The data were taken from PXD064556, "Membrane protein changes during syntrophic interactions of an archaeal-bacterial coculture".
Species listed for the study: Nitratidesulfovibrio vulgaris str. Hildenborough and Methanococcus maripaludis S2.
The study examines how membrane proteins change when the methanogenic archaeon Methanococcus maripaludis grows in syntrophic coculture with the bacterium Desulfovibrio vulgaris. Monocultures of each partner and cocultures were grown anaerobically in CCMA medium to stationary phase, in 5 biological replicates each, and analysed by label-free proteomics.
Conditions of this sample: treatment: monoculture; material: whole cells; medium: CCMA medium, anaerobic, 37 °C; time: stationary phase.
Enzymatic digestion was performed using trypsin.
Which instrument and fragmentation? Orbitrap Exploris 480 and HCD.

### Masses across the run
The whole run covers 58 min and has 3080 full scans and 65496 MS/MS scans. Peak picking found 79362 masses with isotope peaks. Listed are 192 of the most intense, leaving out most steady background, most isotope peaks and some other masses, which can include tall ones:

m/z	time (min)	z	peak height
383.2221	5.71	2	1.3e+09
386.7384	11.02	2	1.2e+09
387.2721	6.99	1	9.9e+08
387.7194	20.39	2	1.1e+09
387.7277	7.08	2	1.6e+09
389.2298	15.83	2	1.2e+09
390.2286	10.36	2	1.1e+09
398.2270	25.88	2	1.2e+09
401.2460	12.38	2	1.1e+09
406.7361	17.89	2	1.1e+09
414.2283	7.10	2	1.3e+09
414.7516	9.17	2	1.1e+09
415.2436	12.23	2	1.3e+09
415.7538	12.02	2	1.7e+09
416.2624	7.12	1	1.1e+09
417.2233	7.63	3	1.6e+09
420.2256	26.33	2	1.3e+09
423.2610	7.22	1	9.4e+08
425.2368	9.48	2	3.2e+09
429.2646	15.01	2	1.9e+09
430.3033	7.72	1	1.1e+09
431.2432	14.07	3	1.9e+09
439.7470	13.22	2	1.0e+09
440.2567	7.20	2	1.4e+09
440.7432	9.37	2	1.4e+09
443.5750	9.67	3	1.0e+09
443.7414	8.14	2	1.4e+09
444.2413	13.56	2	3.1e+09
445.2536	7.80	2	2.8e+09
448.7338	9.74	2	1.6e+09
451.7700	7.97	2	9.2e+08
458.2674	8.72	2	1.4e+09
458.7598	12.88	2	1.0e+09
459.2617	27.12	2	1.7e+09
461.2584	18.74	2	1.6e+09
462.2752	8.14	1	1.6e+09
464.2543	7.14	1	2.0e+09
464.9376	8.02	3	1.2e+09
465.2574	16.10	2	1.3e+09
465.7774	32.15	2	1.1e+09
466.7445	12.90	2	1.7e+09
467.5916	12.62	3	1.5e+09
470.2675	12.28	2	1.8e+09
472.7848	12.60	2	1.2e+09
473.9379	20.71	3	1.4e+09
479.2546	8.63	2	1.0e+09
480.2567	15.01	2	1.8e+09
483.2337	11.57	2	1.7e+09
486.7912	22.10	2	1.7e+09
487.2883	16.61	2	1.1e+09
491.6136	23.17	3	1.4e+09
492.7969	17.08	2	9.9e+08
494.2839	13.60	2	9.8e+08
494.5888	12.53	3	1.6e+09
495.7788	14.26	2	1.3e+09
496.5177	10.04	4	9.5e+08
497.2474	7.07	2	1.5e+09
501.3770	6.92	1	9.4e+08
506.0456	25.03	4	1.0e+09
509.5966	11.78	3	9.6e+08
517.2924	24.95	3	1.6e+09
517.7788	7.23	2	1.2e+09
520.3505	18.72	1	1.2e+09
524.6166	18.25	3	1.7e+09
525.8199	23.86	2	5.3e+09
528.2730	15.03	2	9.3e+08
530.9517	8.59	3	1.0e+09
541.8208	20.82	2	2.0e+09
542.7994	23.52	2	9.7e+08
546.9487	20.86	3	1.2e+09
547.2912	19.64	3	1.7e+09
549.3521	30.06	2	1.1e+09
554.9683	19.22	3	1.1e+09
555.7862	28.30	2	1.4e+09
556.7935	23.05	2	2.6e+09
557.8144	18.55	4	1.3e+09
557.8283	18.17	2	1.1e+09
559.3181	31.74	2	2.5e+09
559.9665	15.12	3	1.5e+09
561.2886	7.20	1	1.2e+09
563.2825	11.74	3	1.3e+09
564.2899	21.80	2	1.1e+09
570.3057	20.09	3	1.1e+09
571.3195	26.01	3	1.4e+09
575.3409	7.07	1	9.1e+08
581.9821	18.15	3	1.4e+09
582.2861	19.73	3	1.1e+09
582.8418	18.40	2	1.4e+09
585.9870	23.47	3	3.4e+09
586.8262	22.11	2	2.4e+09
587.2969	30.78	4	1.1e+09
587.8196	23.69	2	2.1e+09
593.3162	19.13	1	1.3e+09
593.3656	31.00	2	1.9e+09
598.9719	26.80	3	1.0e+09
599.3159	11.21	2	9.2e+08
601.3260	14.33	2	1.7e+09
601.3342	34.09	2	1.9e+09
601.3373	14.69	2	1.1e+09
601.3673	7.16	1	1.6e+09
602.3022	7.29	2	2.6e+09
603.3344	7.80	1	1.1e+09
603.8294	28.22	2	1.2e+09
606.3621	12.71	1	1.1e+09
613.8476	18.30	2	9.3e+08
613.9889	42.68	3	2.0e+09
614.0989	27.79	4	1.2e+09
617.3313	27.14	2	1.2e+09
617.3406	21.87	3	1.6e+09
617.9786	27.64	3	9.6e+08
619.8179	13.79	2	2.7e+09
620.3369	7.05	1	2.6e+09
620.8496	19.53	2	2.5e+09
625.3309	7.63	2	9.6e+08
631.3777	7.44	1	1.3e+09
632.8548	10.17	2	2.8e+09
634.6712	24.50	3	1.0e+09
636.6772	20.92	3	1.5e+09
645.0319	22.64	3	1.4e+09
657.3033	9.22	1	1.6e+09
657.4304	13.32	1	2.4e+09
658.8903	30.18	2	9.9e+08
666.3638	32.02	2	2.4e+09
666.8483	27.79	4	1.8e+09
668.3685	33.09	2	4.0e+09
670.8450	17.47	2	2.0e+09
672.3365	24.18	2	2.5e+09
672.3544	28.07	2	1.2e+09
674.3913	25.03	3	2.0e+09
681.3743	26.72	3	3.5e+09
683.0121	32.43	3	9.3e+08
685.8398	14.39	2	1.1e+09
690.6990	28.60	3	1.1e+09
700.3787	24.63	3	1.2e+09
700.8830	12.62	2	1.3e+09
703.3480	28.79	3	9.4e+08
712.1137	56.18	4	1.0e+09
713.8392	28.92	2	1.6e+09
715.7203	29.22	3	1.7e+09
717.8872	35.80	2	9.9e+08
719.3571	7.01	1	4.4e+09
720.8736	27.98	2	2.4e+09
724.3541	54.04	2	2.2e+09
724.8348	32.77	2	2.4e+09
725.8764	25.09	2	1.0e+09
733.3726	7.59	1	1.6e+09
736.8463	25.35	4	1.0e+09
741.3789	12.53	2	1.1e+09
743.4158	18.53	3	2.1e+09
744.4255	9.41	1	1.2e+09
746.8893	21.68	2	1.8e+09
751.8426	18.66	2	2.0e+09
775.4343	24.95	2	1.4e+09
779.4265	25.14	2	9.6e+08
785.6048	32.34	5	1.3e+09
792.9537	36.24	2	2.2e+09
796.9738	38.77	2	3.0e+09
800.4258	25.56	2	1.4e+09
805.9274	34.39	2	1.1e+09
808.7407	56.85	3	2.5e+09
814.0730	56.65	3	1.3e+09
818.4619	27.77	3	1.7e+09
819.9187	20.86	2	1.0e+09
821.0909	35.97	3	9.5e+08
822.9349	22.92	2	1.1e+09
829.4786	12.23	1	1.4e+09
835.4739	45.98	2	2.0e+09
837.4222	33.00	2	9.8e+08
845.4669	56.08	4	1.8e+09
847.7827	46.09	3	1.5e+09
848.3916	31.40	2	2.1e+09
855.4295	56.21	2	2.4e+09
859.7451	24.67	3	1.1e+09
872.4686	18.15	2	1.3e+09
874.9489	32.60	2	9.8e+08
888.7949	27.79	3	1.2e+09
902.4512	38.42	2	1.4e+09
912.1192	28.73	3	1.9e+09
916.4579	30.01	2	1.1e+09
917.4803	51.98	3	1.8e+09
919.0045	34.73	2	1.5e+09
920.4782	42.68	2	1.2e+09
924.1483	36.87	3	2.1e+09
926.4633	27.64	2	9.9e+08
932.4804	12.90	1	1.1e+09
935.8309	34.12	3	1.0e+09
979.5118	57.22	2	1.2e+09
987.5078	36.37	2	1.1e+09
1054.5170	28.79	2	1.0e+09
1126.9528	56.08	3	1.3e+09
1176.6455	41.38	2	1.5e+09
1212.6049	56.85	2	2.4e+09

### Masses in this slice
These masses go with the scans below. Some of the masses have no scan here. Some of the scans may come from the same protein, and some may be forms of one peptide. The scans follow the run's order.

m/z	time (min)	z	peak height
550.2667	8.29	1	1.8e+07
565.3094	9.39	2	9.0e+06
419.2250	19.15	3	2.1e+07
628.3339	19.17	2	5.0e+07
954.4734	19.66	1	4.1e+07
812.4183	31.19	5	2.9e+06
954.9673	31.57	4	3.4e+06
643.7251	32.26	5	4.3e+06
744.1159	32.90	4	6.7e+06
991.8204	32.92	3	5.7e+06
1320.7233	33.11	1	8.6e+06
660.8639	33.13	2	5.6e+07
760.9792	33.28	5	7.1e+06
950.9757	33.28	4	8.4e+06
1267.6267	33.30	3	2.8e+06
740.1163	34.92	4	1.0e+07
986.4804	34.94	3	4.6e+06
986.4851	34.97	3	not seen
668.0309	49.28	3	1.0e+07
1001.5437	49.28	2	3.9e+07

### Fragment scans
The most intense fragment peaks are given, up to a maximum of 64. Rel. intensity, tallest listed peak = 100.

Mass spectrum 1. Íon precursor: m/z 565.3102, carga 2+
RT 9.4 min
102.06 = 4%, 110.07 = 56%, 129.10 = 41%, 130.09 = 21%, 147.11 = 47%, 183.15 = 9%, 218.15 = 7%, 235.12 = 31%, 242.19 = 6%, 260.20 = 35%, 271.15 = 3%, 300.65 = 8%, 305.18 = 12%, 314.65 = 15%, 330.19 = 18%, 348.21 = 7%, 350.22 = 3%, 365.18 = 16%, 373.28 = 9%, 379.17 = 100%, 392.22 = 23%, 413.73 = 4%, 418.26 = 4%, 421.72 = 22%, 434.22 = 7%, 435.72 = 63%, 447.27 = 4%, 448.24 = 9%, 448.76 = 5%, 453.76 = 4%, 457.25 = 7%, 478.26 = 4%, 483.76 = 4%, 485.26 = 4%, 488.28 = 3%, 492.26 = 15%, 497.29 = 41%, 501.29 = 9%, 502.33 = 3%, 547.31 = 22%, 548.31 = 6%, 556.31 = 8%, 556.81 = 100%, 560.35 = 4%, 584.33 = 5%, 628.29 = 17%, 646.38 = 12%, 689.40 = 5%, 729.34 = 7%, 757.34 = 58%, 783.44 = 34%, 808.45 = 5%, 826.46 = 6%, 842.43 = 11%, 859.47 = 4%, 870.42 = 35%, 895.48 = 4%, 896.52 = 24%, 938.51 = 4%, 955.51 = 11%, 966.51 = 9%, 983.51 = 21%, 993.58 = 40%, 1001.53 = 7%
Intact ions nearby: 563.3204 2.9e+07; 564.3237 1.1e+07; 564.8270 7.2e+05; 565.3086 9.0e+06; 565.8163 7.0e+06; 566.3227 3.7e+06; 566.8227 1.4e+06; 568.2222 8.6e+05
What each peak is: 147.11 -> y1 +K | 260.20 -> y2 +L | 373.28 -> y3 +I | 859.47 -> y7 | 271.15 -> b2 +NR | 628.29 -> b5 +YGH | 314.65 -> b5++ | 757.34 -> b6 +E | 379.17 -> b6++ | 870.42 -> b7 +I | 435.72 -> b7++ | 983.51 -> b8 +L | 492.26 -> b8++ | 129.10 -> y1-H2O | 130.09 -> y1-NH3 | 242.19 -> y2-H2O | 729.34 -> a6 | 842.43 -> a7 | 955.51 -> a8 | 556.31 -> parent-H2O++ | 102.06 -> imm E | 110.07 -> imm H
Candidate: NRYGHEILK, probability 0.99
From: Ornithine carbamoyltransferase (argF, Q6LZS1)
Probably co-isolated: HPIHVLESAK, 2+, precursor 565.82. Ions: 218.15 -> y2 | 235.12 -> b2 | 305.18 -> y3 | 348.21 -> b3 | 434.22 -> y4 | 485.26 -> b4 | 547.31 -> y5 | 646.38 -> y6 | 783.44 -> y7 | 826.46 -> b7 | 896.52 -> y8 | 993.58 -> y9

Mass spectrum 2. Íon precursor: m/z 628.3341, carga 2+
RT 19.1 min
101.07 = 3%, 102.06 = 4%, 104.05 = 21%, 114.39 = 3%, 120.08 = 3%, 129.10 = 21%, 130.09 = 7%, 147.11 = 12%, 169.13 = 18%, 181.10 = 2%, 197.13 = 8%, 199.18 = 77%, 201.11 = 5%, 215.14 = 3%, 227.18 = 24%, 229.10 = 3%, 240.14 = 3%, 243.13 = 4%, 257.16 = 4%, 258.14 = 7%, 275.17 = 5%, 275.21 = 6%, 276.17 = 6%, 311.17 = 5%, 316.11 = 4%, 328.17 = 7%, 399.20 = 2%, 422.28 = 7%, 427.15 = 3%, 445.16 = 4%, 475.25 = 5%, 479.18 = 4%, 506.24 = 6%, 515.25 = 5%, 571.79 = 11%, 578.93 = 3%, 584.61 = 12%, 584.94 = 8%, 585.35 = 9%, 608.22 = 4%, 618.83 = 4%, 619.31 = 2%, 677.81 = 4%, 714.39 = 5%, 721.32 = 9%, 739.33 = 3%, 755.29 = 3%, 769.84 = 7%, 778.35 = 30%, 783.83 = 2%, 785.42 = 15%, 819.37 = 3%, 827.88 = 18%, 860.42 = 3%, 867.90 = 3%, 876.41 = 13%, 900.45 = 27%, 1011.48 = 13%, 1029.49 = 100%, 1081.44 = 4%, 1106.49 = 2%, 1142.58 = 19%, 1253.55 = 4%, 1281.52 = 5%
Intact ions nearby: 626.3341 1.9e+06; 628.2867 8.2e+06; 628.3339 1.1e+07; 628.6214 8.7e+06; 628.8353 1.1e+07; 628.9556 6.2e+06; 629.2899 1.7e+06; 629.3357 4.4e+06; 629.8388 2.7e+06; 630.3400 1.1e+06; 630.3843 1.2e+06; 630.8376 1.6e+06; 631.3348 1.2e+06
What each peak is: 147.11 -> y1 +K | 275.21 -> y2 +K | 422.28 -> y3 +F | 714.39 -> y5 +EY | 785.42 -> y6 +A | 900.45 -> y7 +D | 1029.49 -> y8 +E | 515.25 -> y8++ | 1142.58 -> y9 +I | 571.79 -> y9++ | 227.18 -> b2 +II | 129.10 -> y1-H2O | 130.09 -> y1-NH3 | 1011.48 -> y8-H2O | 506.24 -> y8-H2O++ | 199.18 -> a2 | 215.14 -> internal IE-CO | 243.13 -> internal IE | 276.17 -> internal FK | 316.11 -> internal EDA | 445.16 -> internal EDAE | 479.18 -> internal DAEY | 102.06 -> imm E | 120.08 -> imm F
Candidate: IIEDAEYFKK, probability 0.99
From: Ornithine carbamoyltransferase (argF, Q6LZS1)
Probably co-isolated: MPVNSTFMDRNDAEQK, 3+, precursor 628.29. Ions: 229.10 -> b2 | 275.17 -> y2 | 328.17 -> b3 | 475.25 -> y4 | 860.42 -> y7 | 1106.49 -> y9 | 1253.55 -> y10

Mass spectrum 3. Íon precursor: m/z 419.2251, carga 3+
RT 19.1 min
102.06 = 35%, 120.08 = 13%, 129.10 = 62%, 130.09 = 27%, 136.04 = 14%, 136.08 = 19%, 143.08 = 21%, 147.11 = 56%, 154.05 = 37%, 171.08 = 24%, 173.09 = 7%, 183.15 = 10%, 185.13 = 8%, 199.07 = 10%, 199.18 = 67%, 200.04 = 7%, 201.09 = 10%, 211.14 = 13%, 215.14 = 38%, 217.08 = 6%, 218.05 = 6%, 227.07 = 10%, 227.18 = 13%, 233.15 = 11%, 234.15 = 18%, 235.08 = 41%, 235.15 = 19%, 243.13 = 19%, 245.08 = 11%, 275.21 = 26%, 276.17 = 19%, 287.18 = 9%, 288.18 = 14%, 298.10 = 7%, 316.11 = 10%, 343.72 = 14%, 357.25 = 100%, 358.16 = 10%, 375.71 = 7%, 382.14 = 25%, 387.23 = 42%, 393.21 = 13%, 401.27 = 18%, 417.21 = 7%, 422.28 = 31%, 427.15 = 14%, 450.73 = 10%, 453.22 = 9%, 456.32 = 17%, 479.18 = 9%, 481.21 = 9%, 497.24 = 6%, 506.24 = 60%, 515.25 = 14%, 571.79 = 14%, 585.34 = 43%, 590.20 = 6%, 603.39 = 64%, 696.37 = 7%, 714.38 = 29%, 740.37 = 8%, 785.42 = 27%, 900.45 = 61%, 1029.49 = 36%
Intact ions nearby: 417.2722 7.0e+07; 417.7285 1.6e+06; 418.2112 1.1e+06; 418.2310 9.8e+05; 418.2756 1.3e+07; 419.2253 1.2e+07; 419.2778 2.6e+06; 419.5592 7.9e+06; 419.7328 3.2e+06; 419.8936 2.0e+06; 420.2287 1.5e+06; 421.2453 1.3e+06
Same neutral mass as scan 2, at another charge and at about the same time. Recurring here: scan 2's y2, y3, y5, y6, y7, y8, y8++ and y9++.
What each peak is: 147.11 -> y1 +K | 275.21 -> y2 +K | 422.28 -> y3 +F | 585.34 -> y4 +Y | 714.38 -> y5 +E | 785.42 -> y6 +A | 393.21 -> y6++ | 900.45 -> y7 +D | 450.73 -> y7++ | 1029.49 -> y8 +E | 515.25 -> y8++ | 571.79 -> y9++ +I | 227.18 -> b2 +II | 129.10 -> y1-H2O | 130.09 -> y1-NH3 | 696.37 -> y5-H2O | 506.24 -> y8-H2O++ | 199.18 -> a2 | 298.10 -> internal EDA-H2O | 316.11 -> internal EDA | 358.16 -> internal IED | 102.06 -> imm E | 120.08 -> imm F | 136.08 -> imm Y
Candidate: IIEDAEYFKK, probability 0.99
From: Ornithine carbamoyltransferase (argF, Q6LZS1)

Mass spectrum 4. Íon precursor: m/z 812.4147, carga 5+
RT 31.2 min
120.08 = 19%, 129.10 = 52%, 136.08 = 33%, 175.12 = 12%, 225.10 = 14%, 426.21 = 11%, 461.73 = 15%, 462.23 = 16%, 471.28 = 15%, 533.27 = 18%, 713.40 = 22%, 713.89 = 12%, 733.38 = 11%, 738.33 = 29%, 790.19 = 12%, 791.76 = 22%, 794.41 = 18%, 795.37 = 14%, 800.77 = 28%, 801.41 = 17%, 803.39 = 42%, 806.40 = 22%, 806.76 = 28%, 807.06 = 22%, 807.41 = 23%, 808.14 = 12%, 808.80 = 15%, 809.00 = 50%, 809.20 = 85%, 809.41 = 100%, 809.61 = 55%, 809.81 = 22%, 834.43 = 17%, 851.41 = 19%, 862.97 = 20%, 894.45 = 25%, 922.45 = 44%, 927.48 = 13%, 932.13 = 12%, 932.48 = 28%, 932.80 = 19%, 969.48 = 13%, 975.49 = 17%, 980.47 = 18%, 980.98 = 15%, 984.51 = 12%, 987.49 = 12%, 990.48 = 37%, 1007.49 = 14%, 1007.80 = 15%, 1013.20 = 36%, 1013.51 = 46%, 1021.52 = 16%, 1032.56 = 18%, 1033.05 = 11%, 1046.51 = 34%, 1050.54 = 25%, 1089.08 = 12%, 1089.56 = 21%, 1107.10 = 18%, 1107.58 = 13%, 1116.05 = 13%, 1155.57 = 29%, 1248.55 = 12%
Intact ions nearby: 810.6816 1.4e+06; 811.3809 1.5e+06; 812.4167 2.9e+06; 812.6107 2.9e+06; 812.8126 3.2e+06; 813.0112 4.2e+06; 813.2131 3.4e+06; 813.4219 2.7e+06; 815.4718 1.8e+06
What each peak is: 175.12 -> y1 +R | 462.23 -> y4 +DTA | 533.27 -> y5 +A | 733.38 -> y7 +SI | 713.40 -> y13++ | 862.97 -> y16++ +GEI | 927.48 -> y17++ +E | 984.51 -> y18++ +N | 894.45 -> y25+++ | 932.13 -> y26+++ +L | 1107.58 -> y31+++ | 738.33 -> b6 | 851.41 -> b7 +L | 426.21 -> b7++ | 922.45 -> b8 +A | 461.73 -> b8++ | 1021.52 -> b9 +V | 980.47 -> b18++ | 975.49 -> y18-H2O++ | 808.80 -> parent-H2O^5 | 809.00 -> parent-NH3^5 | 120.08 -> imm F | 809.20 -> parent-NH3^5 iso1 | 809.41 -> parent-NH3^5 iso2 | 809.61 -> parent-NH3^5 iso3
Candidate: TRMSFDLAVNELGGHSLMMNEGEIHLGKKESIADTAR, probability 0.90
From: Ornithine carbamoyltransferase (argF, Q6LZS1)

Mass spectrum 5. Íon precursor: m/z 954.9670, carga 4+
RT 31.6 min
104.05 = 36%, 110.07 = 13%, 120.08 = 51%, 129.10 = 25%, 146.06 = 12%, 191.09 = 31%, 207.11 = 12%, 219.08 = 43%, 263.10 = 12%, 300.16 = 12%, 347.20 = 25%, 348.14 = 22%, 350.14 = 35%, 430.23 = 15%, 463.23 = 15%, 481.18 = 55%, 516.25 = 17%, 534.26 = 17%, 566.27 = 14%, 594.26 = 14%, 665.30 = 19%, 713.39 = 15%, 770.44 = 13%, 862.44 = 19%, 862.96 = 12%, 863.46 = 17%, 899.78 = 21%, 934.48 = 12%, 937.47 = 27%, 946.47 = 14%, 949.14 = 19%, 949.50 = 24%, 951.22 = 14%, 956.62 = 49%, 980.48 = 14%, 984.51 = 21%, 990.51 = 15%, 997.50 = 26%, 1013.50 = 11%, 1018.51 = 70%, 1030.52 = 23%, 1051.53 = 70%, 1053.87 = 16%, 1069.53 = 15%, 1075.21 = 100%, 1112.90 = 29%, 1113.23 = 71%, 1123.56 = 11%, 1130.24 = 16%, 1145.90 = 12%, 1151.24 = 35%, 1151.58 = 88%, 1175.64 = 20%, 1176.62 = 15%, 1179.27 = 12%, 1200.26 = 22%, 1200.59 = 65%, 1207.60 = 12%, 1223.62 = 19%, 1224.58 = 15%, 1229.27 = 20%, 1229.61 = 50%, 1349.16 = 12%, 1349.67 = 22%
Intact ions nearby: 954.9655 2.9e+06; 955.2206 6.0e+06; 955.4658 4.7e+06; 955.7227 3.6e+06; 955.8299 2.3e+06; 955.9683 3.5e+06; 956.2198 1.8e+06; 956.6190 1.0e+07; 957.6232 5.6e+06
Against scan 4, the neutral mass is about 241.20 Da lighter. The peaks in common include that scan's y13++, y16++ and y18++.
What each peak is: 347.20 -> y3 +TAR | 862.44 -> y8 | 990.51 -> y9 +K | 1175.64 -> y11 +GK | 713.39 -> y13++ +HL | 862.96 -> y16++ +GEI | 984.51 -> y18++ +NE | 1123.56 -> y20++ +MM[Oxidation] | 1223.62 -> y22++ +SL | 1349.16 -> y25++ +GGH | 899.78 -> y25+++ | 937.47 -> y26+++ +L | 980.48 -> y27+++ +E | 1018.51 -> y28+++ +N | 1051.53 -> y29+++ +V | 1075.21 -> y30+++ +A | 1112.90 -> y31+++ +L | 1151.24 -> y32+++ +D | 1200.26 -> y33+++ +F | 1229.27 -> y34+++ +S | 219.08 -> b2 +MS | 481.18 -> b4 +FD | 594.26 -> b5 +L | 665.30 -> b6 +A | 516.25 -> y5-NH3 | 348.14 -> b3-H2O | 191.09 -> a2 | 566.27 -> a5 | 263.10 -> internal FD | 300.16 -> internal DLA | 350.14 -> internal SFD | 104.05 -> imm M | 110.07 -> imm H | 120.08 -> imm F | 863.46 -> y16++ iso1 | 1113.23 -> y31+++ iso1 | 1151.58 -> y32+++ iso1 | 1200.59 -> y33+++ iso1 | 1229.61 -> y34+++ iso1 | 1349.67 -> y25++ iso1
Candidate: MSFDLAVNELGGHSLMM[Oxidation]NEGEIHLGKKESIADTAR, probability 0.55; alternatively MSFDLAVNELGGHSLM[Oxidation]MNEGEIHLGKKESIADTAR, probability 0.40
The fragments leave the site open.
From: Ornithine carbamoyltransferase (argF, Q6LZS1)

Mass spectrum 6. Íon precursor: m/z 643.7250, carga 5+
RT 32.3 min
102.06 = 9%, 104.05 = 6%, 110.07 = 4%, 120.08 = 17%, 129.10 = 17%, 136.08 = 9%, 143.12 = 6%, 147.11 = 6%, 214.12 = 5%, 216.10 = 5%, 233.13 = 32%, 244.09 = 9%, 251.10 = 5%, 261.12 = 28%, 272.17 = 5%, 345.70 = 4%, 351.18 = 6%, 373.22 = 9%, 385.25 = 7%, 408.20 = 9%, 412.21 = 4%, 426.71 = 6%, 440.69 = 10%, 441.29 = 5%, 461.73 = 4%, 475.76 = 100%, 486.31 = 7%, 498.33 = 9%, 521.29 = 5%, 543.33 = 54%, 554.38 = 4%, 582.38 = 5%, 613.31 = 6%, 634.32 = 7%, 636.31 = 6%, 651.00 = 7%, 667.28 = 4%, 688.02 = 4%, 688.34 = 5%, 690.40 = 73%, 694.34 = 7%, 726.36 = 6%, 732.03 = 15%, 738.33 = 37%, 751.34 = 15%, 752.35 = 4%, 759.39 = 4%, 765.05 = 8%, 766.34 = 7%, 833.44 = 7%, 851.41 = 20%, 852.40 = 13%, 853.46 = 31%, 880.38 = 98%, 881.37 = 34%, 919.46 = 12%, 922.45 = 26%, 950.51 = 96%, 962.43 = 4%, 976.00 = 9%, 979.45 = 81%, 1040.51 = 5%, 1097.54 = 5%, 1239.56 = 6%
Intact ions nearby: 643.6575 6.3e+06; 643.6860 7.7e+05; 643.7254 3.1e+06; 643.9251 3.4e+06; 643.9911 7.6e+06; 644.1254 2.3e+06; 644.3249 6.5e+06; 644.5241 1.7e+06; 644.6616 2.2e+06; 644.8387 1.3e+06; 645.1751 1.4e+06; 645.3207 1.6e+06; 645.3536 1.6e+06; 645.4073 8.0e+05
Relative to scan 4, this peptide measures about 843.45 Da lighter. Shared peaks include that scan's b6, b7, b8 and b8++. Shifted by that mass, divided by the ion's charge: scan 4's y25+++ to 613.31 (y17+++ here).
What each peak is: 147.11 -> y1 +K | 582.38 -> y5 | 919.46 -> y17++ | 613.31 -> y17+++ | 976.00 -> y18++ +L | 651.00 -> y18+++ | 1040.51 -> y19++ +E | 1097.54 -> y20++ +N | 732.03 -> y20+++ | 765.05 -> y21+++ +V | 738.33 -> b6 | 851.41 -> b7 +L | 922.45 -> b8 +A | 461.73 -> b8++ | 129.10 -> y1-H2O | 102.06 -> imm E | 104.05 -> imm M | 110.07 -> imm H | 120.08 -> imm F
Candidate: TRMSFDLAVNELGGHSLMMNEGEIHLGKK, probability 0.90
From: Ornithine carbamoyltransferase (argF, Q6LZS1)
Probably co-isolated: NVHGLDDEVPYFGITPR, 3+, precursor 643.66. Ions: 214.12 -> b2 | 351.18 -> b3 | 373.22 -> y3 | 486.31 -> y4 | 521.29 -> b5 | 543.33 -> y5 | 636.31 -> b6 | 690.40 -> y6 | 751.34 -> b7 | 853.46 -> y7 | 880.38 -> b8 | 950.51 -> y8 | 979.45 -> b9 | 1239.56 -> b11

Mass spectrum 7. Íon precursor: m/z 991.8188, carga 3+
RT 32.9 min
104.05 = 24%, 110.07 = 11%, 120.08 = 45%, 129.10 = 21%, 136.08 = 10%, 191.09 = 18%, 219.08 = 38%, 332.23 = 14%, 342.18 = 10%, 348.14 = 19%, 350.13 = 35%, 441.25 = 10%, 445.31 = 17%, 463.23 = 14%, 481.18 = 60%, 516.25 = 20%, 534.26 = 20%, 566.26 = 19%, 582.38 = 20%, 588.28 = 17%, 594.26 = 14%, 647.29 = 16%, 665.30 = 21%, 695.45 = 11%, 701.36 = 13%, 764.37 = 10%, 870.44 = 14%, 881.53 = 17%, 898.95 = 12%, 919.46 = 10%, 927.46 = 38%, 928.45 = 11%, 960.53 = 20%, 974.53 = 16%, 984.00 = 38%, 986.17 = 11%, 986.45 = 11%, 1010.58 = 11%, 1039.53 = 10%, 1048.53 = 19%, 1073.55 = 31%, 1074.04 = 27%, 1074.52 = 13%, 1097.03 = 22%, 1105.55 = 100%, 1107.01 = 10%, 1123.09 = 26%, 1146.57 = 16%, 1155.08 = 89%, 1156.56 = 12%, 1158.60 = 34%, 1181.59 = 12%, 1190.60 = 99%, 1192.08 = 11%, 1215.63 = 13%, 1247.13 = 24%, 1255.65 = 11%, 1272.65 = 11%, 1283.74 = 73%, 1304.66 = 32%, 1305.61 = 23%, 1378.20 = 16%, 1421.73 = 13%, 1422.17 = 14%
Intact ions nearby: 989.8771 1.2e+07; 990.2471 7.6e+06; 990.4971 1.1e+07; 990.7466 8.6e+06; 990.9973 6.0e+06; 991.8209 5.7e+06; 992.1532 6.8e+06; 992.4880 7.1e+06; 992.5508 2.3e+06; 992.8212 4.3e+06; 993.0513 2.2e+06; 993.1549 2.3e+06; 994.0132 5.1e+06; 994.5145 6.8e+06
What each peak is: 332.23 -> y3 +GKK | 445.31 -> y4 +L | 582.38 -> y5 +H | 695.45 -> y6 +I | 881.53 -> y8 +GE | 1010.58 -> y9 +E | 1255.65 -> y11 +MN | 870.44 -> y15++ | 898.95 -> y16++ +G | 927.46 -> y17++ +G | 984.00 -> y18++ +L | 1048.53 -> y19++ +E | 1105.55 -> y20++ +N | 1155.08 -> y21++ +V | 1190.60 -> y22++ +A | 1247.13 -> y23++ +L | 1304.66 -> y24++ +D | 1378.20 -> y25++ +F | 219.08 -> b2 +MS | 481.18 -> b4 +FD | 594.26 -> b5 +L | 665.30 -> b6 +A | 764.37 -> b7 +V | 129.10 -> y1-H2O | 1039.53 -> y19-H2O++ | 1097.03 -> y20-NH3++ | 1146.57 -> y21-NH3++ | 1158.60 -> y22-CH4SO++ | 1181.59 -> y22-H2O++ | 1272.65 -> y24-CH4SO++ | 348.14 -> b3-H2O | 647.29 -> b6-H2O | 191.09 -> a2 | 566.26 -> a5 | 350.13 -> internal SFD | 104.05 -> imm M | 110.07 -> imm H | 120.08 -> imm F
Candidate: MSFDLAVNELGGHSLM[Oxidation]MNEGEIHLGKK, probability 0.90; alternatively MSFDLAVNELGGHSLMM[Oxidation]NEGEIHLGKK, probability 0.05
The fragments leave the site open.
From: Ornithine carbamoyltransferase (argF, Q6LZS1)

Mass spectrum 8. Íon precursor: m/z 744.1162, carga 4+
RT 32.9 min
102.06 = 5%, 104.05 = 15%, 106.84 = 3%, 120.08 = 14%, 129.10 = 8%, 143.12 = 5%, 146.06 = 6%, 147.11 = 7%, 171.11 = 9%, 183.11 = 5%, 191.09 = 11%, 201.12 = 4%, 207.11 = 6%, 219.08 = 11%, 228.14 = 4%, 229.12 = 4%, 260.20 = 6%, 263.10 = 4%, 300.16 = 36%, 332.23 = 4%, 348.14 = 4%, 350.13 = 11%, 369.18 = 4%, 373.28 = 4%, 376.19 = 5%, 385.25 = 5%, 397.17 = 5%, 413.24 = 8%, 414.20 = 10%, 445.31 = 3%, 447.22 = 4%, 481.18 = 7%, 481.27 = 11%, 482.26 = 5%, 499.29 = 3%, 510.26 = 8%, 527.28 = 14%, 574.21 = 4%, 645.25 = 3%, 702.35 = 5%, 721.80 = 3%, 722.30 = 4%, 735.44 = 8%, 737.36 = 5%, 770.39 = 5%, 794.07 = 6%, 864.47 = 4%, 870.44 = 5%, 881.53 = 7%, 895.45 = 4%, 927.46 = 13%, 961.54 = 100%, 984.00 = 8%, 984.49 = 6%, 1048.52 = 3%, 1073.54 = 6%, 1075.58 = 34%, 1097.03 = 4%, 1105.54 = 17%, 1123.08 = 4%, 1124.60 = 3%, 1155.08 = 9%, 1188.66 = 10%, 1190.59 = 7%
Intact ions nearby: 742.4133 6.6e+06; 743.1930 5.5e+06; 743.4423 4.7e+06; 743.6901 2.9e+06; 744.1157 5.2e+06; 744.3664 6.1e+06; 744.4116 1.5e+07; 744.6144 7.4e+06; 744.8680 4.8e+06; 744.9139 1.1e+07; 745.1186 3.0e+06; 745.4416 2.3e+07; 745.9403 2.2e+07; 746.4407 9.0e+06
The same neutral mass as scan 7, at another charge and at about the same time. A modification may sit on another residue here, which would move the fragments between the two sites. Shared peaks include that scan's y8, y15++, y17++, y18++, y19++, y20++, y21++ and y22++.
What each peak is: 147.11 -> y1 +K | 332.23 -> y3 +GK | 445.31 -> y4 +L | 881.53 -> y8 | 1124.60 -> y10 +NE | 870.44 -> y15++ | 927.46 -> y17++ +GG | 984.00 -> y18++ +L | 1048.52 -> y19++ +E | 1105.54 -> y20++ +N | 737.36 -> y20+++ | 1155.08 -> y21++ +V | 770.39 -> y21+++ | 1190.59 -> y22++ +A | 794.07 -> y22+++ | 219.08 -> b2 +MS | 481.18 -> b4 +FD | 129.10 -> y1-H2O | 895.45 -> y17-CH4SO++ | 1073.54 -> y20-CH4SO++ | 1097.03 -> y20-NH3++ | 1123.08 -> y21-CH4SO++ | 348.14 -> b3-H2O | 191.09 -> a2 | 228.14 -> internal LGG | 350.13 -> internal SFD | 376.19 -> internal FDL | 414.20 -> internal AVNE | 447.22 -> internal FDLA | 102.06 -> imm E | 104.05 -> imm M | 120.08 -> imm F
Candidate: MSFDLAVNELGGHSLMM[Oxidation]NEGEIHLGKK, probability 0.60; alternatively MSFDLAVNELGGHSLM[Oxidation]MNEGEIHLGKK, probability 0.35
The fragments leave the site open.
From: Ornithine carbamoyltransferase (argF, Q6LZS1)
Probably co-isolated: LGELNPESQFILK, 2+, precursor 744.41. Ions: 171.11 -> b2 | 260.20 -> y2 | 300.16 -> b3 | 373.28 -> y3 | 413.24 -> b4 | 527.28 -> b5 | 735.44 -> y6 | 961.54 -> y8 | 1075.58 -> y9 | 1188.66 -> y10

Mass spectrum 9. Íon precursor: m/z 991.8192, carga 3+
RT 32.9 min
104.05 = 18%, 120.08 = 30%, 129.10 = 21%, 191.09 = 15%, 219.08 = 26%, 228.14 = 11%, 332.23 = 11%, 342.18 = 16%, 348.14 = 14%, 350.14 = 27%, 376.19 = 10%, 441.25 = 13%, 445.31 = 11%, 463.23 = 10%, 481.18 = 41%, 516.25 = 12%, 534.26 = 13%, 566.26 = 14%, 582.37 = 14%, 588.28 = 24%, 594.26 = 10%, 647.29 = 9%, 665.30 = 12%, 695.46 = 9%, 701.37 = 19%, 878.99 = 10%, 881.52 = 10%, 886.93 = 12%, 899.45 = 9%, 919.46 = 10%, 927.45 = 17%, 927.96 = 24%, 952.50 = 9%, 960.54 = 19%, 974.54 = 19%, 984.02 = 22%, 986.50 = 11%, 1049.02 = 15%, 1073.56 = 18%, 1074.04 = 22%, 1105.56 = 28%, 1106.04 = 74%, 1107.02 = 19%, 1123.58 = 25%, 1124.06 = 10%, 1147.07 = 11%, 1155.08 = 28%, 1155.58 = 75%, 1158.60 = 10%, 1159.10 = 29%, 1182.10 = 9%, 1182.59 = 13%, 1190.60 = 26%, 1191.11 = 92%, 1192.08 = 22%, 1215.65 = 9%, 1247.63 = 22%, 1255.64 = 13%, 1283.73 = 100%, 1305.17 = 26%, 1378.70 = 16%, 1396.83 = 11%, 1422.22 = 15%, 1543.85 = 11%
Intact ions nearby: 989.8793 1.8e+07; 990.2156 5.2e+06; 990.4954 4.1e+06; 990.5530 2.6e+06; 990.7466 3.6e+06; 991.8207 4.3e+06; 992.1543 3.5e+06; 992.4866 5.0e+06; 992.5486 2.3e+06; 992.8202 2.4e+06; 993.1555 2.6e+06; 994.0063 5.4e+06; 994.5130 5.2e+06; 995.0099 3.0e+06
The same precursor as scan 7 and at about the same time. Recurring here: that scan's y4, y5, y6, y8, y11, y17++, y21++ and y22++.
What each peak is: 332.23 -> y3 +GKK | 445.31 -> y4 +L | 582.37 -> y5 +H | 695.46 -> y6 +I | 881.52 -> y8 +GE | 1255.64 -> y11 +MNE | 927.45 -> y17++ | 1155.08 -> y21++ | 1190.60 -> y22++ +A | 219.08 -> b2 +MS | 481.18 -> b4 +FD | 594.26 -> b5 +L | 665.30 -> b6 +A | 129.10 -> y1-H2O | 348.14 -> b3-H2O | 647.29 -> b6-H2O | 191.09 -> a2 | 566.26 -> a5 | 228.14 -> internal LGG | 350.14 -> internal SFD | 376.19 -> internal FDL | 104.05 -> imm M | 120.08 -> imm F | 927.96 -> y17++ iso1 | 1155.58 -> y21++ iso1
Candidate: MSFDLAVNELGGHSLM[Oxidation]MNEGEIHLGKK, probability 0.80; alternatively MSFDLAVNELGGHSLMM[Oxidation]NEGEIHLGKK, probability 0.10
The fragments leave the site open.
From: Ornithine carbamoyltransferase (argF, Q6LZS1)

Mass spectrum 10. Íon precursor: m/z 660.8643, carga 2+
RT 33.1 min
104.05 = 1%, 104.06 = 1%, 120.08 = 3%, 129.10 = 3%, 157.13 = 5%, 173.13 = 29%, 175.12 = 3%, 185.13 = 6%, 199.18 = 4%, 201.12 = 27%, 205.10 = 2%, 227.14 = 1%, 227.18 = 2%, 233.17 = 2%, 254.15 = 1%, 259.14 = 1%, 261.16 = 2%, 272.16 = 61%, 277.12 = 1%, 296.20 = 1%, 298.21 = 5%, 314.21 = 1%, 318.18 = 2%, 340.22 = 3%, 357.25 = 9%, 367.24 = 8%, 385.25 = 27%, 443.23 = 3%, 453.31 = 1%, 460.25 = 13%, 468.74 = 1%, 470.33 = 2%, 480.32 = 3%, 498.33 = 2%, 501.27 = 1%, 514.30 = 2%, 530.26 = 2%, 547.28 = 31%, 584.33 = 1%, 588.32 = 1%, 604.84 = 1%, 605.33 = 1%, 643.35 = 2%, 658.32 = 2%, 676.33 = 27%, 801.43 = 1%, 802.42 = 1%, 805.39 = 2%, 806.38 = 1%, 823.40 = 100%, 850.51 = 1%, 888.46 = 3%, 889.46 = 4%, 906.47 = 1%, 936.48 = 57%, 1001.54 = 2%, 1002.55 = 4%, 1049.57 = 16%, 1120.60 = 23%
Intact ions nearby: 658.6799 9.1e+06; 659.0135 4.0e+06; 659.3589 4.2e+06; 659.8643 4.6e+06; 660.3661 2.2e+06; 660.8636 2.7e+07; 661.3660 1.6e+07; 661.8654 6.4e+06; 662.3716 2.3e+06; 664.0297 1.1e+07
What each peak is: 175.12 -> y1 +R | 460.25 -> y4 +PST | 547.28 -> y5 +S | 676.33 -> y6 +E | 823.40 -> y7 +F | 936.48 -> y8 +I | 468.74 -> y8++ | 1049.57 -> y9 +L | 1120.60 -> y10 +A | 201.12 -> b2 +SI | 272.16 -> b3 +A | 385.25 -> b4 +L | 498.33 -> b5 +I | 259.14 -> y2-NH3 | 443.23 -> y4-NH3 | 530.26 -> y5-NH3 | 658.32 -> y6-H2O | 805.39 -> y7-H2O | 254.15 -> b3-H2O | 367.24 -> b4-H2O | 480.32 -> b5-H2O | 173.13 -> a2 | 357.25 -> a4 | 470.33 -> a5 | 157.13 -> internal IA-CO | 185.13 -> internal IA | 199.18 -> internal LI-CO | 227.18 -> internal LI | 233.17 -> internal IF-CO | 261.16 -> internal IF | 277.12 -> internal FE | 298.21 -> internal IAL | 120.08 -> imm F
Candidate: SIALIFESPSTR, probability 0.99
From: Ornithine carbamoyltransferase (argF, Q6LZS1)

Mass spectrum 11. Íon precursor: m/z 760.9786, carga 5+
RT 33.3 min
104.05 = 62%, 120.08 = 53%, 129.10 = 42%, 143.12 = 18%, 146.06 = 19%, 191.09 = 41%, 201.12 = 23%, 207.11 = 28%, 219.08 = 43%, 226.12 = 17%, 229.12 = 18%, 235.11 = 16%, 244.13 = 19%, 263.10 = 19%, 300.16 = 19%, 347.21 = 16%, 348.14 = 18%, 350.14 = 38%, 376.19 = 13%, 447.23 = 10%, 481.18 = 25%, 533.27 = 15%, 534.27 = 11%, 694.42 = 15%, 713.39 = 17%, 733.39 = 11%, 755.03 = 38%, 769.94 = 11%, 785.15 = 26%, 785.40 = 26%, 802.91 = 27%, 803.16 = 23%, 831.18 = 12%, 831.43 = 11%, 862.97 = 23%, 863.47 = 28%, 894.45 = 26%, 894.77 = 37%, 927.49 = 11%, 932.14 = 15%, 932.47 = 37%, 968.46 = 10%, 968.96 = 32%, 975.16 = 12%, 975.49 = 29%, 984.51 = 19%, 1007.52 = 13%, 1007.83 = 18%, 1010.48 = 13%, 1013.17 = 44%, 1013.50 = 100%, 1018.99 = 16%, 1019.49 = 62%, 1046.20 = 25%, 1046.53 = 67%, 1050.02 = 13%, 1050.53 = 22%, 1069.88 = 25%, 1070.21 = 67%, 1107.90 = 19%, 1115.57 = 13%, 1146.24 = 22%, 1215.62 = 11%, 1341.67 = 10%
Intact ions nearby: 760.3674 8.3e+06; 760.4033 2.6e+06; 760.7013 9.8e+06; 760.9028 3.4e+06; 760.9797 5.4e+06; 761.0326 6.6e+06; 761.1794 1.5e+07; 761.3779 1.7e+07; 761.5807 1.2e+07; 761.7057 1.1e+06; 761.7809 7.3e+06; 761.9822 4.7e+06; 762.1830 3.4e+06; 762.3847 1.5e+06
Against scan 4, the neutral mass is about 257.18 Da lighter. Shared peaks include scan 4's y5, y7, y13++, y16++, y17++, y18++, y25+++ and y26+++.
What each peak is: 347.21 -> y3 +TAR | 533.27 -> y5 +AD | 733.39 -> y7 +SI | 713.39 -> y13++ | 769.94 -> y14++ +I | 862.97 -> y16++ +GE | 927.49 -> y17++ +E | 984.51 -> y18++ +N | 1050.02 -> y19++ +M | 1115.57 -> y20++ +M | 1215.62 -> y22++ +SL | 894.45 -> y25+++ +GGH | 932.14 -> y26+++ +L | 975.16 -> y27+++ +E | 1013.17 -> y28+++ +N | 1046.20 -> y29+++ +V | 1069.88 -> y30+++ +A | 219.08 -> b2 +MS | 481.18 -> b4 +FD | 348.14 -> b3-H2O | 191.09 -> a2 | 300.16 -> internal DLA | 350.14 -> internal SFD | 376.19 -> internal FDL | 447.23 -> internal FDLA | 104.05 -> imm M | 120.08 -> imm F | 863.47 -> y16++ iso1 | 932.47 -> y26+++ iso1 | 975.49 -> y27+++ iso1 | 1013.50 -> y28+++ iso1 | 1046.53 -> y29+++ iso1 | 1070.21 -> y30+++ iso1
Candidate: MSFDLAVNELGGHSLMMNEGEIHLGKKESIADTAR, probability 0.99
From: Ornithine carbamoyltransferase (argF, Q6LZS1)

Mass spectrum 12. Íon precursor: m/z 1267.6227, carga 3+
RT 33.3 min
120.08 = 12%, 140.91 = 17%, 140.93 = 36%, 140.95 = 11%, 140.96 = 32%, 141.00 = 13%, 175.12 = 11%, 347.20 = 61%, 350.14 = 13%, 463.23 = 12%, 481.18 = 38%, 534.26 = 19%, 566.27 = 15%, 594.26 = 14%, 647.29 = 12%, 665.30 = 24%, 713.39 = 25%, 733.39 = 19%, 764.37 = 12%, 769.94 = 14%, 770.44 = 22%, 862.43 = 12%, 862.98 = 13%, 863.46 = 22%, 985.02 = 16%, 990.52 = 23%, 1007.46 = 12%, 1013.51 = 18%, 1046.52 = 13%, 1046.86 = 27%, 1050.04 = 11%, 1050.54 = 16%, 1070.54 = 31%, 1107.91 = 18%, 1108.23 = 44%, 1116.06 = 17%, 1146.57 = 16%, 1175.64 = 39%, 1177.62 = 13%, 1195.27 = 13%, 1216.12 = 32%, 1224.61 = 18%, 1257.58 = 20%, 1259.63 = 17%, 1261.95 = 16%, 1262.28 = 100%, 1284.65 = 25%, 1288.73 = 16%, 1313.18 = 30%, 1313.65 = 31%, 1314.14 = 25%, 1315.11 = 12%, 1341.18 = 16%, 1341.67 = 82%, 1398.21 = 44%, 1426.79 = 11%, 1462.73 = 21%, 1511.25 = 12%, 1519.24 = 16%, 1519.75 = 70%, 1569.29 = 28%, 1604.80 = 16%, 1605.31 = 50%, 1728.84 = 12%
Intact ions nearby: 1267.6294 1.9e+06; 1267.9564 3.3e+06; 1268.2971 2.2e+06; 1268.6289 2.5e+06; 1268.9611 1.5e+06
The same neutral mass as scan 11, at another charge and at about the same time. Shared peaks include that scan's b4, y3, y7, y13++, y14++, y16++ and y19++.
What each peak is: 175.12 -> y1 +R | 347.20 -> y3 +TA | 733.39 -> y7 | 862.43 -> y8 +E | 990.52 -> y9 +K | 1175.64 -> y11 +GK | 1288.73 -> y12 +L | 713.39 -> y13++ +H | 769.94 -> y14++ +I | 862.98 -> y16++ +GE | 1050.04 -> y19++ +MNE | 1341.18 -> y25++ | 1519.24 -> y28++ +NEL | 481.18 -> b4 | 594.26 -> b5 +L | 665.30 -> b6 +A | 764.37 -> b7 +V | 1007.46 -> b9 +NE | 647.29 -> b6-H2O | 1569.29 -> b29-H2O++ | 566.27 -> a5 | 1261.95 -> parent-NH3+++ | 350.14 -> internal SFD | 120.08 -> imm F | 770.44 -> y14++ iso1 | 1050.54 -> y19++ iso1
Candidate: MSFDLAVNELGGHSLMMNEGEIHLGKKESIADTAR, probability 0.99
From: Ornithine carbamoyltransferase (argF, Q6LZS1)

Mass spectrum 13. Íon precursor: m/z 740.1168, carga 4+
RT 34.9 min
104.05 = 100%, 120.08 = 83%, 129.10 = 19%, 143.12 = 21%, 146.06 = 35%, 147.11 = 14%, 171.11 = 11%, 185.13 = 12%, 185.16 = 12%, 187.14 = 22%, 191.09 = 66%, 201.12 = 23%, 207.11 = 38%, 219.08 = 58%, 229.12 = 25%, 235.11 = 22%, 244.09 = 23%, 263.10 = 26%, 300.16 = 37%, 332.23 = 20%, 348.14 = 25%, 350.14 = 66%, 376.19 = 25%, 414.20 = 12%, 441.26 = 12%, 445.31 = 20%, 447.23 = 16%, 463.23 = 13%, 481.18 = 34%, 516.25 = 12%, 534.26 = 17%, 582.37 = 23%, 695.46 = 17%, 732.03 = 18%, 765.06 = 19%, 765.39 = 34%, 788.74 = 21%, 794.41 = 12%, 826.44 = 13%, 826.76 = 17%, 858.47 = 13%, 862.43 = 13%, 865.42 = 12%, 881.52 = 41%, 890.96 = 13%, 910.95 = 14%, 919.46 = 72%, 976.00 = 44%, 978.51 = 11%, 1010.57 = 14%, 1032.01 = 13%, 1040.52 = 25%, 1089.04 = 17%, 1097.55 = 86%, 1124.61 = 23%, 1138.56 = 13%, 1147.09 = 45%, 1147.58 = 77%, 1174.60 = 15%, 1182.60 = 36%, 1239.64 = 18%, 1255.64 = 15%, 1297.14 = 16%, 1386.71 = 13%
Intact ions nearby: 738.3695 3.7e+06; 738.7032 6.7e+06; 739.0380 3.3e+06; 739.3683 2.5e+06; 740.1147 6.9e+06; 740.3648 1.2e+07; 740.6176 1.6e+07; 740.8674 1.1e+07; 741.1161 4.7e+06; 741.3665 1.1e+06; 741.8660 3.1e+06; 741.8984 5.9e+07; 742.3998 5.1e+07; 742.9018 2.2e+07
Relative to scan 7, this peptide measures about 16.00 Da lighter. The peaks in common include that scan's b4, y3, y4, y5, y6, y8, y9 and y11. Moved by the same mass, divided by the ion's charge: that scan's y15++ to 862.43, y16++ to 890.96, y17++ to 919.46, y18++ to 976.00, y19++ to 1040.52.
What each peak is: 147.11 -> y1 +K | 332.23 -> y3 +GK | 445.31 -> y4 +L | 582.37 -> y5 +H | 695.46 -> y6 +I | 881.52 -> y8 +GE | 441.26 -> y8++ | 1010.57 -> y9 +E | 1124.61 -> y10 +N | 1255.64 -> y11 +M | 1386.71 -> y12 +M | 862.43 -> y15++ +HSL | 890.96 -> y16++ +G | 919.46 -> y17++ +G | 976.00 -> y18++ +L | 1040.52 -> y19++ +E | 1097.55 -> y20++ +N | 732.03 -> y20+++ | 1147.09 -> y21++ +V | 765.06 -> y21+++ | 1182.60 -> y22++ +A | 788.74 -> y22+++ | 826.44 -> y23+++ +L | 219.08 -> b2 +MS | 481.18 -> b4 +FD | 129.10 -> y1-H2O | 910.95 -> y17-NH3++ | 1032.01 -> y19-NH3++ | 1089.04 -> y20-NH3++ | 1138.56 -> y21-NH3++ | 348.14 -> b3-H2O | 191.09 -> a2 | 143.12 -> internal AV-CO | 171.11 -> internal AV | 185.13 -> internal LA | 201.12 -> internal SL | 207.11 -> internal SF-CO | 229.12 -> internal DL | 235.11 -> internal SF | 244.09 -> internal NE | 263.10 -> internal FD | 300.16 -> internal DLA | 350.14 -> internal SFD | 376.19 -> internal FDL | 414.20 -> internal AVNE | 447.23 -> internal FDLA | 104.05 -> imm M | 120.08 -> imm F | 1147.58 -> y21++ iso1
Candidate: MSFDLAVNELGGHSLMMNEGEIHLGKK, probability 0.99
From: Ornithine carbamoyltransferase (argF, Q6LZS1)

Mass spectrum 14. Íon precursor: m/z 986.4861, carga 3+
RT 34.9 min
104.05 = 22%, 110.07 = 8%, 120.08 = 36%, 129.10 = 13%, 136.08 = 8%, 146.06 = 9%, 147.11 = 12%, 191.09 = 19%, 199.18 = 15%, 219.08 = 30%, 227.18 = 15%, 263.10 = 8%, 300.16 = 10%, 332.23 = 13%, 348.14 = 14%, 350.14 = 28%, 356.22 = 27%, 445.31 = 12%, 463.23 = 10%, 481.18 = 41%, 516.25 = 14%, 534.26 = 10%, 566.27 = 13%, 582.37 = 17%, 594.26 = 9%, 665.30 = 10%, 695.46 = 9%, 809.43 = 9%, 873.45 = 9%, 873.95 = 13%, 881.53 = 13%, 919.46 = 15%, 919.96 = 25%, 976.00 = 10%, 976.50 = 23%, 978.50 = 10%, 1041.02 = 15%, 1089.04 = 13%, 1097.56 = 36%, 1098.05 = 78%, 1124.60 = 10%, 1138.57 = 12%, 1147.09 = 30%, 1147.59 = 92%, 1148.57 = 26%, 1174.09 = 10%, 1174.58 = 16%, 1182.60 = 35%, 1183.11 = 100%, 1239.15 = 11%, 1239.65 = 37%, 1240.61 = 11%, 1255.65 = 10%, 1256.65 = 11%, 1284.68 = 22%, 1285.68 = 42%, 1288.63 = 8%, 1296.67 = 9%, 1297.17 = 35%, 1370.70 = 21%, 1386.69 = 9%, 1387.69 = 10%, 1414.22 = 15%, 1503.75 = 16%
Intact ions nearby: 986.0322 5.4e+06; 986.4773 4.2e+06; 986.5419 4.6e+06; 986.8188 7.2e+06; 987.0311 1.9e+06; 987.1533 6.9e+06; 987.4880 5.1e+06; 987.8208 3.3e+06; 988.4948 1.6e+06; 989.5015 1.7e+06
The same neutral mass as scan 13, in a different charge state and at about the same time. Shared peaks include scan 13's y10, y11, y12, y17++, y18++, y20++, y21++ and y22++.
What each peak is: 147.11 -> y1 +K | 332.23 -> y3 +GK | 445.31 -> y4 +L | 582.37 -> y5 +H | 695.46 -> y6 +I | 881.53 -> y8 +GE | 1124.60 -> y10 +NE | 1255.65 -> y11 +M | 1386.69 -> y12 +M | 919.46 -> y17++ | 976.00 -> y18++ +L | 1097.56 -> y20++ +NE | 1147.09 -> y21++ +V | 1182.60 -> y22++ +A | 1239.15 -> y23++ +L | 1296.67 -> y24++ +D | 219.08 -> b2 +MS | 481.18 -> b4 +FD | 594.26 -> b5 +L | 665.30 -> b6 +A | 129.10 -> y1-H2O | 1089.04 -> y20-NH3++ | 1138.57 -> y21-NH3++ | 1174.09 -> y22-NH3++ | 348.14 -> b3-H2O | 191.09 -> a2 | 566.27 -> a5 | 300.16 -> internal DLA | 350.14 -> internal SFD | 104.05 -> imm M | 110.07 -> imm H | 120.08 -> imm F | 919.96 -> y17++ iso1 | 976.50 -> y18++ iso1 | 1174.58 -> y22-NH3++ iso1 | 1256.65 -> y11 iso1 | 1387.69 -> y12 iso1
Candidate: MSFDLAVNELGGHSLMMNEGEIHLGKK, probability 0.99
From: Ornithine carbamoyltransferase (argF, Q6LZS1)

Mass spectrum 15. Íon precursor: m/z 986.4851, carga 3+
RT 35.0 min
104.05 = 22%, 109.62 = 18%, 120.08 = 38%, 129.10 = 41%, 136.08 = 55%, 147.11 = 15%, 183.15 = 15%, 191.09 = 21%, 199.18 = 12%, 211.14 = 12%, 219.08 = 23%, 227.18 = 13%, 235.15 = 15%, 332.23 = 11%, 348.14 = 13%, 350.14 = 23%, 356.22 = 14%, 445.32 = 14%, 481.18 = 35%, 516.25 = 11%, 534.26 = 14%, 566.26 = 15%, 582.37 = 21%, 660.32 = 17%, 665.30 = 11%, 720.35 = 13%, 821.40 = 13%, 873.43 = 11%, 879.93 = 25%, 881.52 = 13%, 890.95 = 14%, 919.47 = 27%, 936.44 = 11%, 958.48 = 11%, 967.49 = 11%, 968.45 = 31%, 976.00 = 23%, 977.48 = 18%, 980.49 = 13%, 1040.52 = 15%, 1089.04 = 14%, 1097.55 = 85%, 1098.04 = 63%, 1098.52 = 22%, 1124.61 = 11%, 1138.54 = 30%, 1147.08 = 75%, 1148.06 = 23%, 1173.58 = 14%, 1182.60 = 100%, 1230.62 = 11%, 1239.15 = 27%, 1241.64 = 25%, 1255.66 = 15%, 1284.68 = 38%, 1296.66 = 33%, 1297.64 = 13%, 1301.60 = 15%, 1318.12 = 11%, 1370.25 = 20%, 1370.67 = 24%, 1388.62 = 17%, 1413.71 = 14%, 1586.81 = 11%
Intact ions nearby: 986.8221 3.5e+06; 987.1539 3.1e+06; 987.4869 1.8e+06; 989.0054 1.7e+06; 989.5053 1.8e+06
Same precursor as scan 14 and at about the same time. The peaks in common include scan 14's y11, y17++, y18++, y20++, y21++, y22++, y23++ and y24++.
What each peak is: 147.11 -> y1 +K | 332.23 -> y3 +GK | 445.32 -> y4 +L | 582.37 -> y5 +H | 881.52 -> y8 +GEI | 1124.61 -> y10 +NE | 1255.66 -> y11 +M | 1586.81 -> y14 +SLM | 890.95 -> y16++ +GH | 919.47 -> y17++ +G | 976.00 -> y18++ +L | 1040.52 -> y19++ +E | 1097.55 -> y20++ +N | 1147.08 -> y21++ +V | 1182.60 -> y22++ +A | 1239.15 -> y23++ +L | 1296.66 -> y24++ +D | 1413.71 -> y26++ +SF | 219.08 -> b2 +MS | 481.18 -> b4 +FD | 665.30 -> b6 +LA | 129.10 -> y1-H2O | 967.49 -> y18-NH3++ | 1089.04 -> y20-NH3++ | 1173.58 -> y22-H2O++ | 1230.62 -> y23-NH3++ | 348.14 -> b3-H2O | 191.09 -> a2 | 980.49 -> parent-H2O+++ | 350.14 -> internal SFD | 104.05 -> imm M | 120.08 -> imm F
Candidate: MSFDLAVNELGGHSLMMNEGEIHLGKK, probability 0.99
From: Ornithine carbamoyltransferase (argF, Q6LZS1)

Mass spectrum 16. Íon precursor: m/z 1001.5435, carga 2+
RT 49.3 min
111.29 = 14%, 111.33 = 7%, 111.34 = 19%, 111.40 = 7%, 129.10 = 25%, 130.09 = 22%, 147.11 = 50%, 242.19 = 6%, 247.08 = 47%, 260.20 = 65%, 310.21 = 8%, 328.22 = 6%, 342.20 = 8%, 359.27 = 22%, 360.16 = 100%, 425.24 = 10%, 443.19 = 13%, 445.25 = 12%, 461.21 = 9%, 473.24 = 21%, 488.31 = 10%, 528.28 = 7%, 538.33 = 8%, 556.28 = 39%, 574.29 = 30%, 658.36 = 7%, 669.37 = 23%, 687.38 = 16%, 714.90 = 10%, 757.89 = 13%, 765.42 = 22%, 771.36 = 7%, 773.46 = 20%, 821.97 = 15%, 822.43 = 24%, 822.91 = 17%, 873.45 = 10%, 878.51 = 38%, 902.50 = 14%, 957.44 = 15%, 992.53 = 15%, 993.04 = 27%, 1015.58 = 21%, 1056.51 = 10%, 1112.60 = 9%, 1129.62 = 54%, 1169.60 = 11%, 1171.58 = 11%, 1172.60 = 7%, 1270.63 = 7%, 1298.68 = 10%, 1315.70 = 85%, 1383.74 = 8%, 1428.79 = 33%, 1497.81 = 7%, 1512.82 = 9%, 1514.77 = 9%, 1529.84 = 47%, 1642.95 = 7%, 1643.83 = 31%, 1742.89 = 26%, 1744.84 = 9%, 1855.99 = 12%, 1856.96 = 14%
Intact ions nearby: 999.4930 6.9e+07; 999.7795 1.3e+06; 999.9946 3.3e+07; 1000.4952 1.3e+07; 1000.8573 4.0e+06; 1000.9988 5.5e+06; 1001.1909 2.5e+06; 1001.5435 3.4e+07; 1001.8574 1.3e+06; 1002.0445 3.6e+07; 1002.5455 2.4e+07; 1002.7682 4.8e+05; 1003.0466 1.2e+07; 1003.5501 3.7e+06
What each peak is: 147.11 -> y1 +K | 260.20 -> y2 +L | 359.27 -> y3 +V | 488.31 -> y4 +E | 773.46 -> y6 +RE | 902.50 -> y7 +E | 1015.58 -> y8 +L | 1129.62 -> y9 +N | 1315.70 -> y10 +W | 658.36 -> y10++ | 1428.79 -> y11 +L | 714.90 -> y11++ | 1529.84 -> y12 +T | 765.42 -> y12++ | 821.97 -> y13++ +L | 878.51 -> y14++ +L | 247.08 -> b2 +MD | 360.16 -> b3 +L | 473.24 -> b4 +L | 574.29 -> b5 +T | 687.38 -> b6 +L | 873.45 -> b7 +W | 1514.77 -> b12 | 757.89 -> b12++ | 1643.83 -> b13 +E | 1742.89 -> b14 +V | 1855.99 -> b15 +L | 129.10 -> y1-H2O | 130.09 -> y1-NH3 | 242.19 -> y2-H2O | 1112.60 -> y9-NH3 | 1298.68 -> y10-NH3 | 1512.82 -> y12-NH3 | 556.28 -> b5-H2O | 669.37 -> b6-H2O | 445.25 -> a4 | 992.53 -> parent-H2O++ | 993.04 -> parent-NH3++ | 310.21 -> internal LLT-H2O | 328.22 -> internal LLT | 342.20 -> internal DLL | 528.28 -> internal LERE
Candidate: MDLLTLWNLEREEVLK, probability 0.99
From: Ornithine carbamoyltransferase (argF, Q6LZS1)

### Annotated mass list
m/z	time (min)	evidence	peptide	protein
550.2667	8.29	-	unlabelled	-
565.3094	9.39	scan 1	NRYGHEILK	argF
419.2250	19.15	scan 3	IIEDAEYFKK	argF
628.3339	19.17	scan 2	IIEDAEYFKK	argF
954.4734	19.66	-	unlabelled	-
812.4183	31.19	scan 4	TRMSFDLAVNELGGHSLMMNEGEIHLGKKESIADTAR	argF
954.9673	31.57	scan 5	MSFDLAVNELGGHSLMM[Oxidation]NEGEIHLGKKESIADTAR (site uncertain)	argF
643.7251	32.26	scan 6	TRMSFDLAVNELGGHSLMMNEGEIHLGKK	argF
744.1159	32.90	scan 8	MSFDLAVNELGGHSLMM[Oxidation]NEGEIHLGKK (site uncertain)	argF
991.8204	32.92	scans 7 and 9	MSFDLAVNELGGHSLM[Oxidation]MNEGEIHLGKK (site uncertain)	argF
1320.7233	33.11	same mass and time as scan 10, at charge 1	SIALIFESPSTR	argF
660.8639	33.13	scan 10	SIALIFESPSTR	argF
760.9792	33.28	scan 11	MSFDLAVNELGGHSLMMNEGEIHLGKKESIADTAR	argF
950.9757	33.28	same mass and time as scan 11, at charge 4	MSFDLAVNELGGHSLMMNEGEIHLGKKESIADTAR	argF
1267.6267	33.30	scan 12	MSFDLAVNELGGHSLMMNEGEIHLGKKESIADTAR	argF
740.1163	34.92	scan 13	MSFDLAVNELGGHSLMMNEGEIHLGKK	argF
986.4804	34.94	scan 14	MSFDLAVNELGGHSLMMNEGEIHLGKK	argF
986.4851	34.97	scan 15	MSFDLAVNELGGHSLMMNEGEIHLGKK	argF
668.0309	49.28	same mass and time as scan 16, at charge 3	MDLLTLWNLEREEVLK	argF
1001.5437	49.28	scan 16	MDLLTLWNLEREEVLK	argF

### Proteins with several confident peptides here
- Scans 1, 2, 3, 4, 5, 6, 7, 8, 9, 10, 11, 12, 13, 14, 15 and 16: 8 peptides of Ornithine carbamoyltransferase (argF, Q6LZS1). These scans cover residues 1-35 and 38-86 of its 304 residues.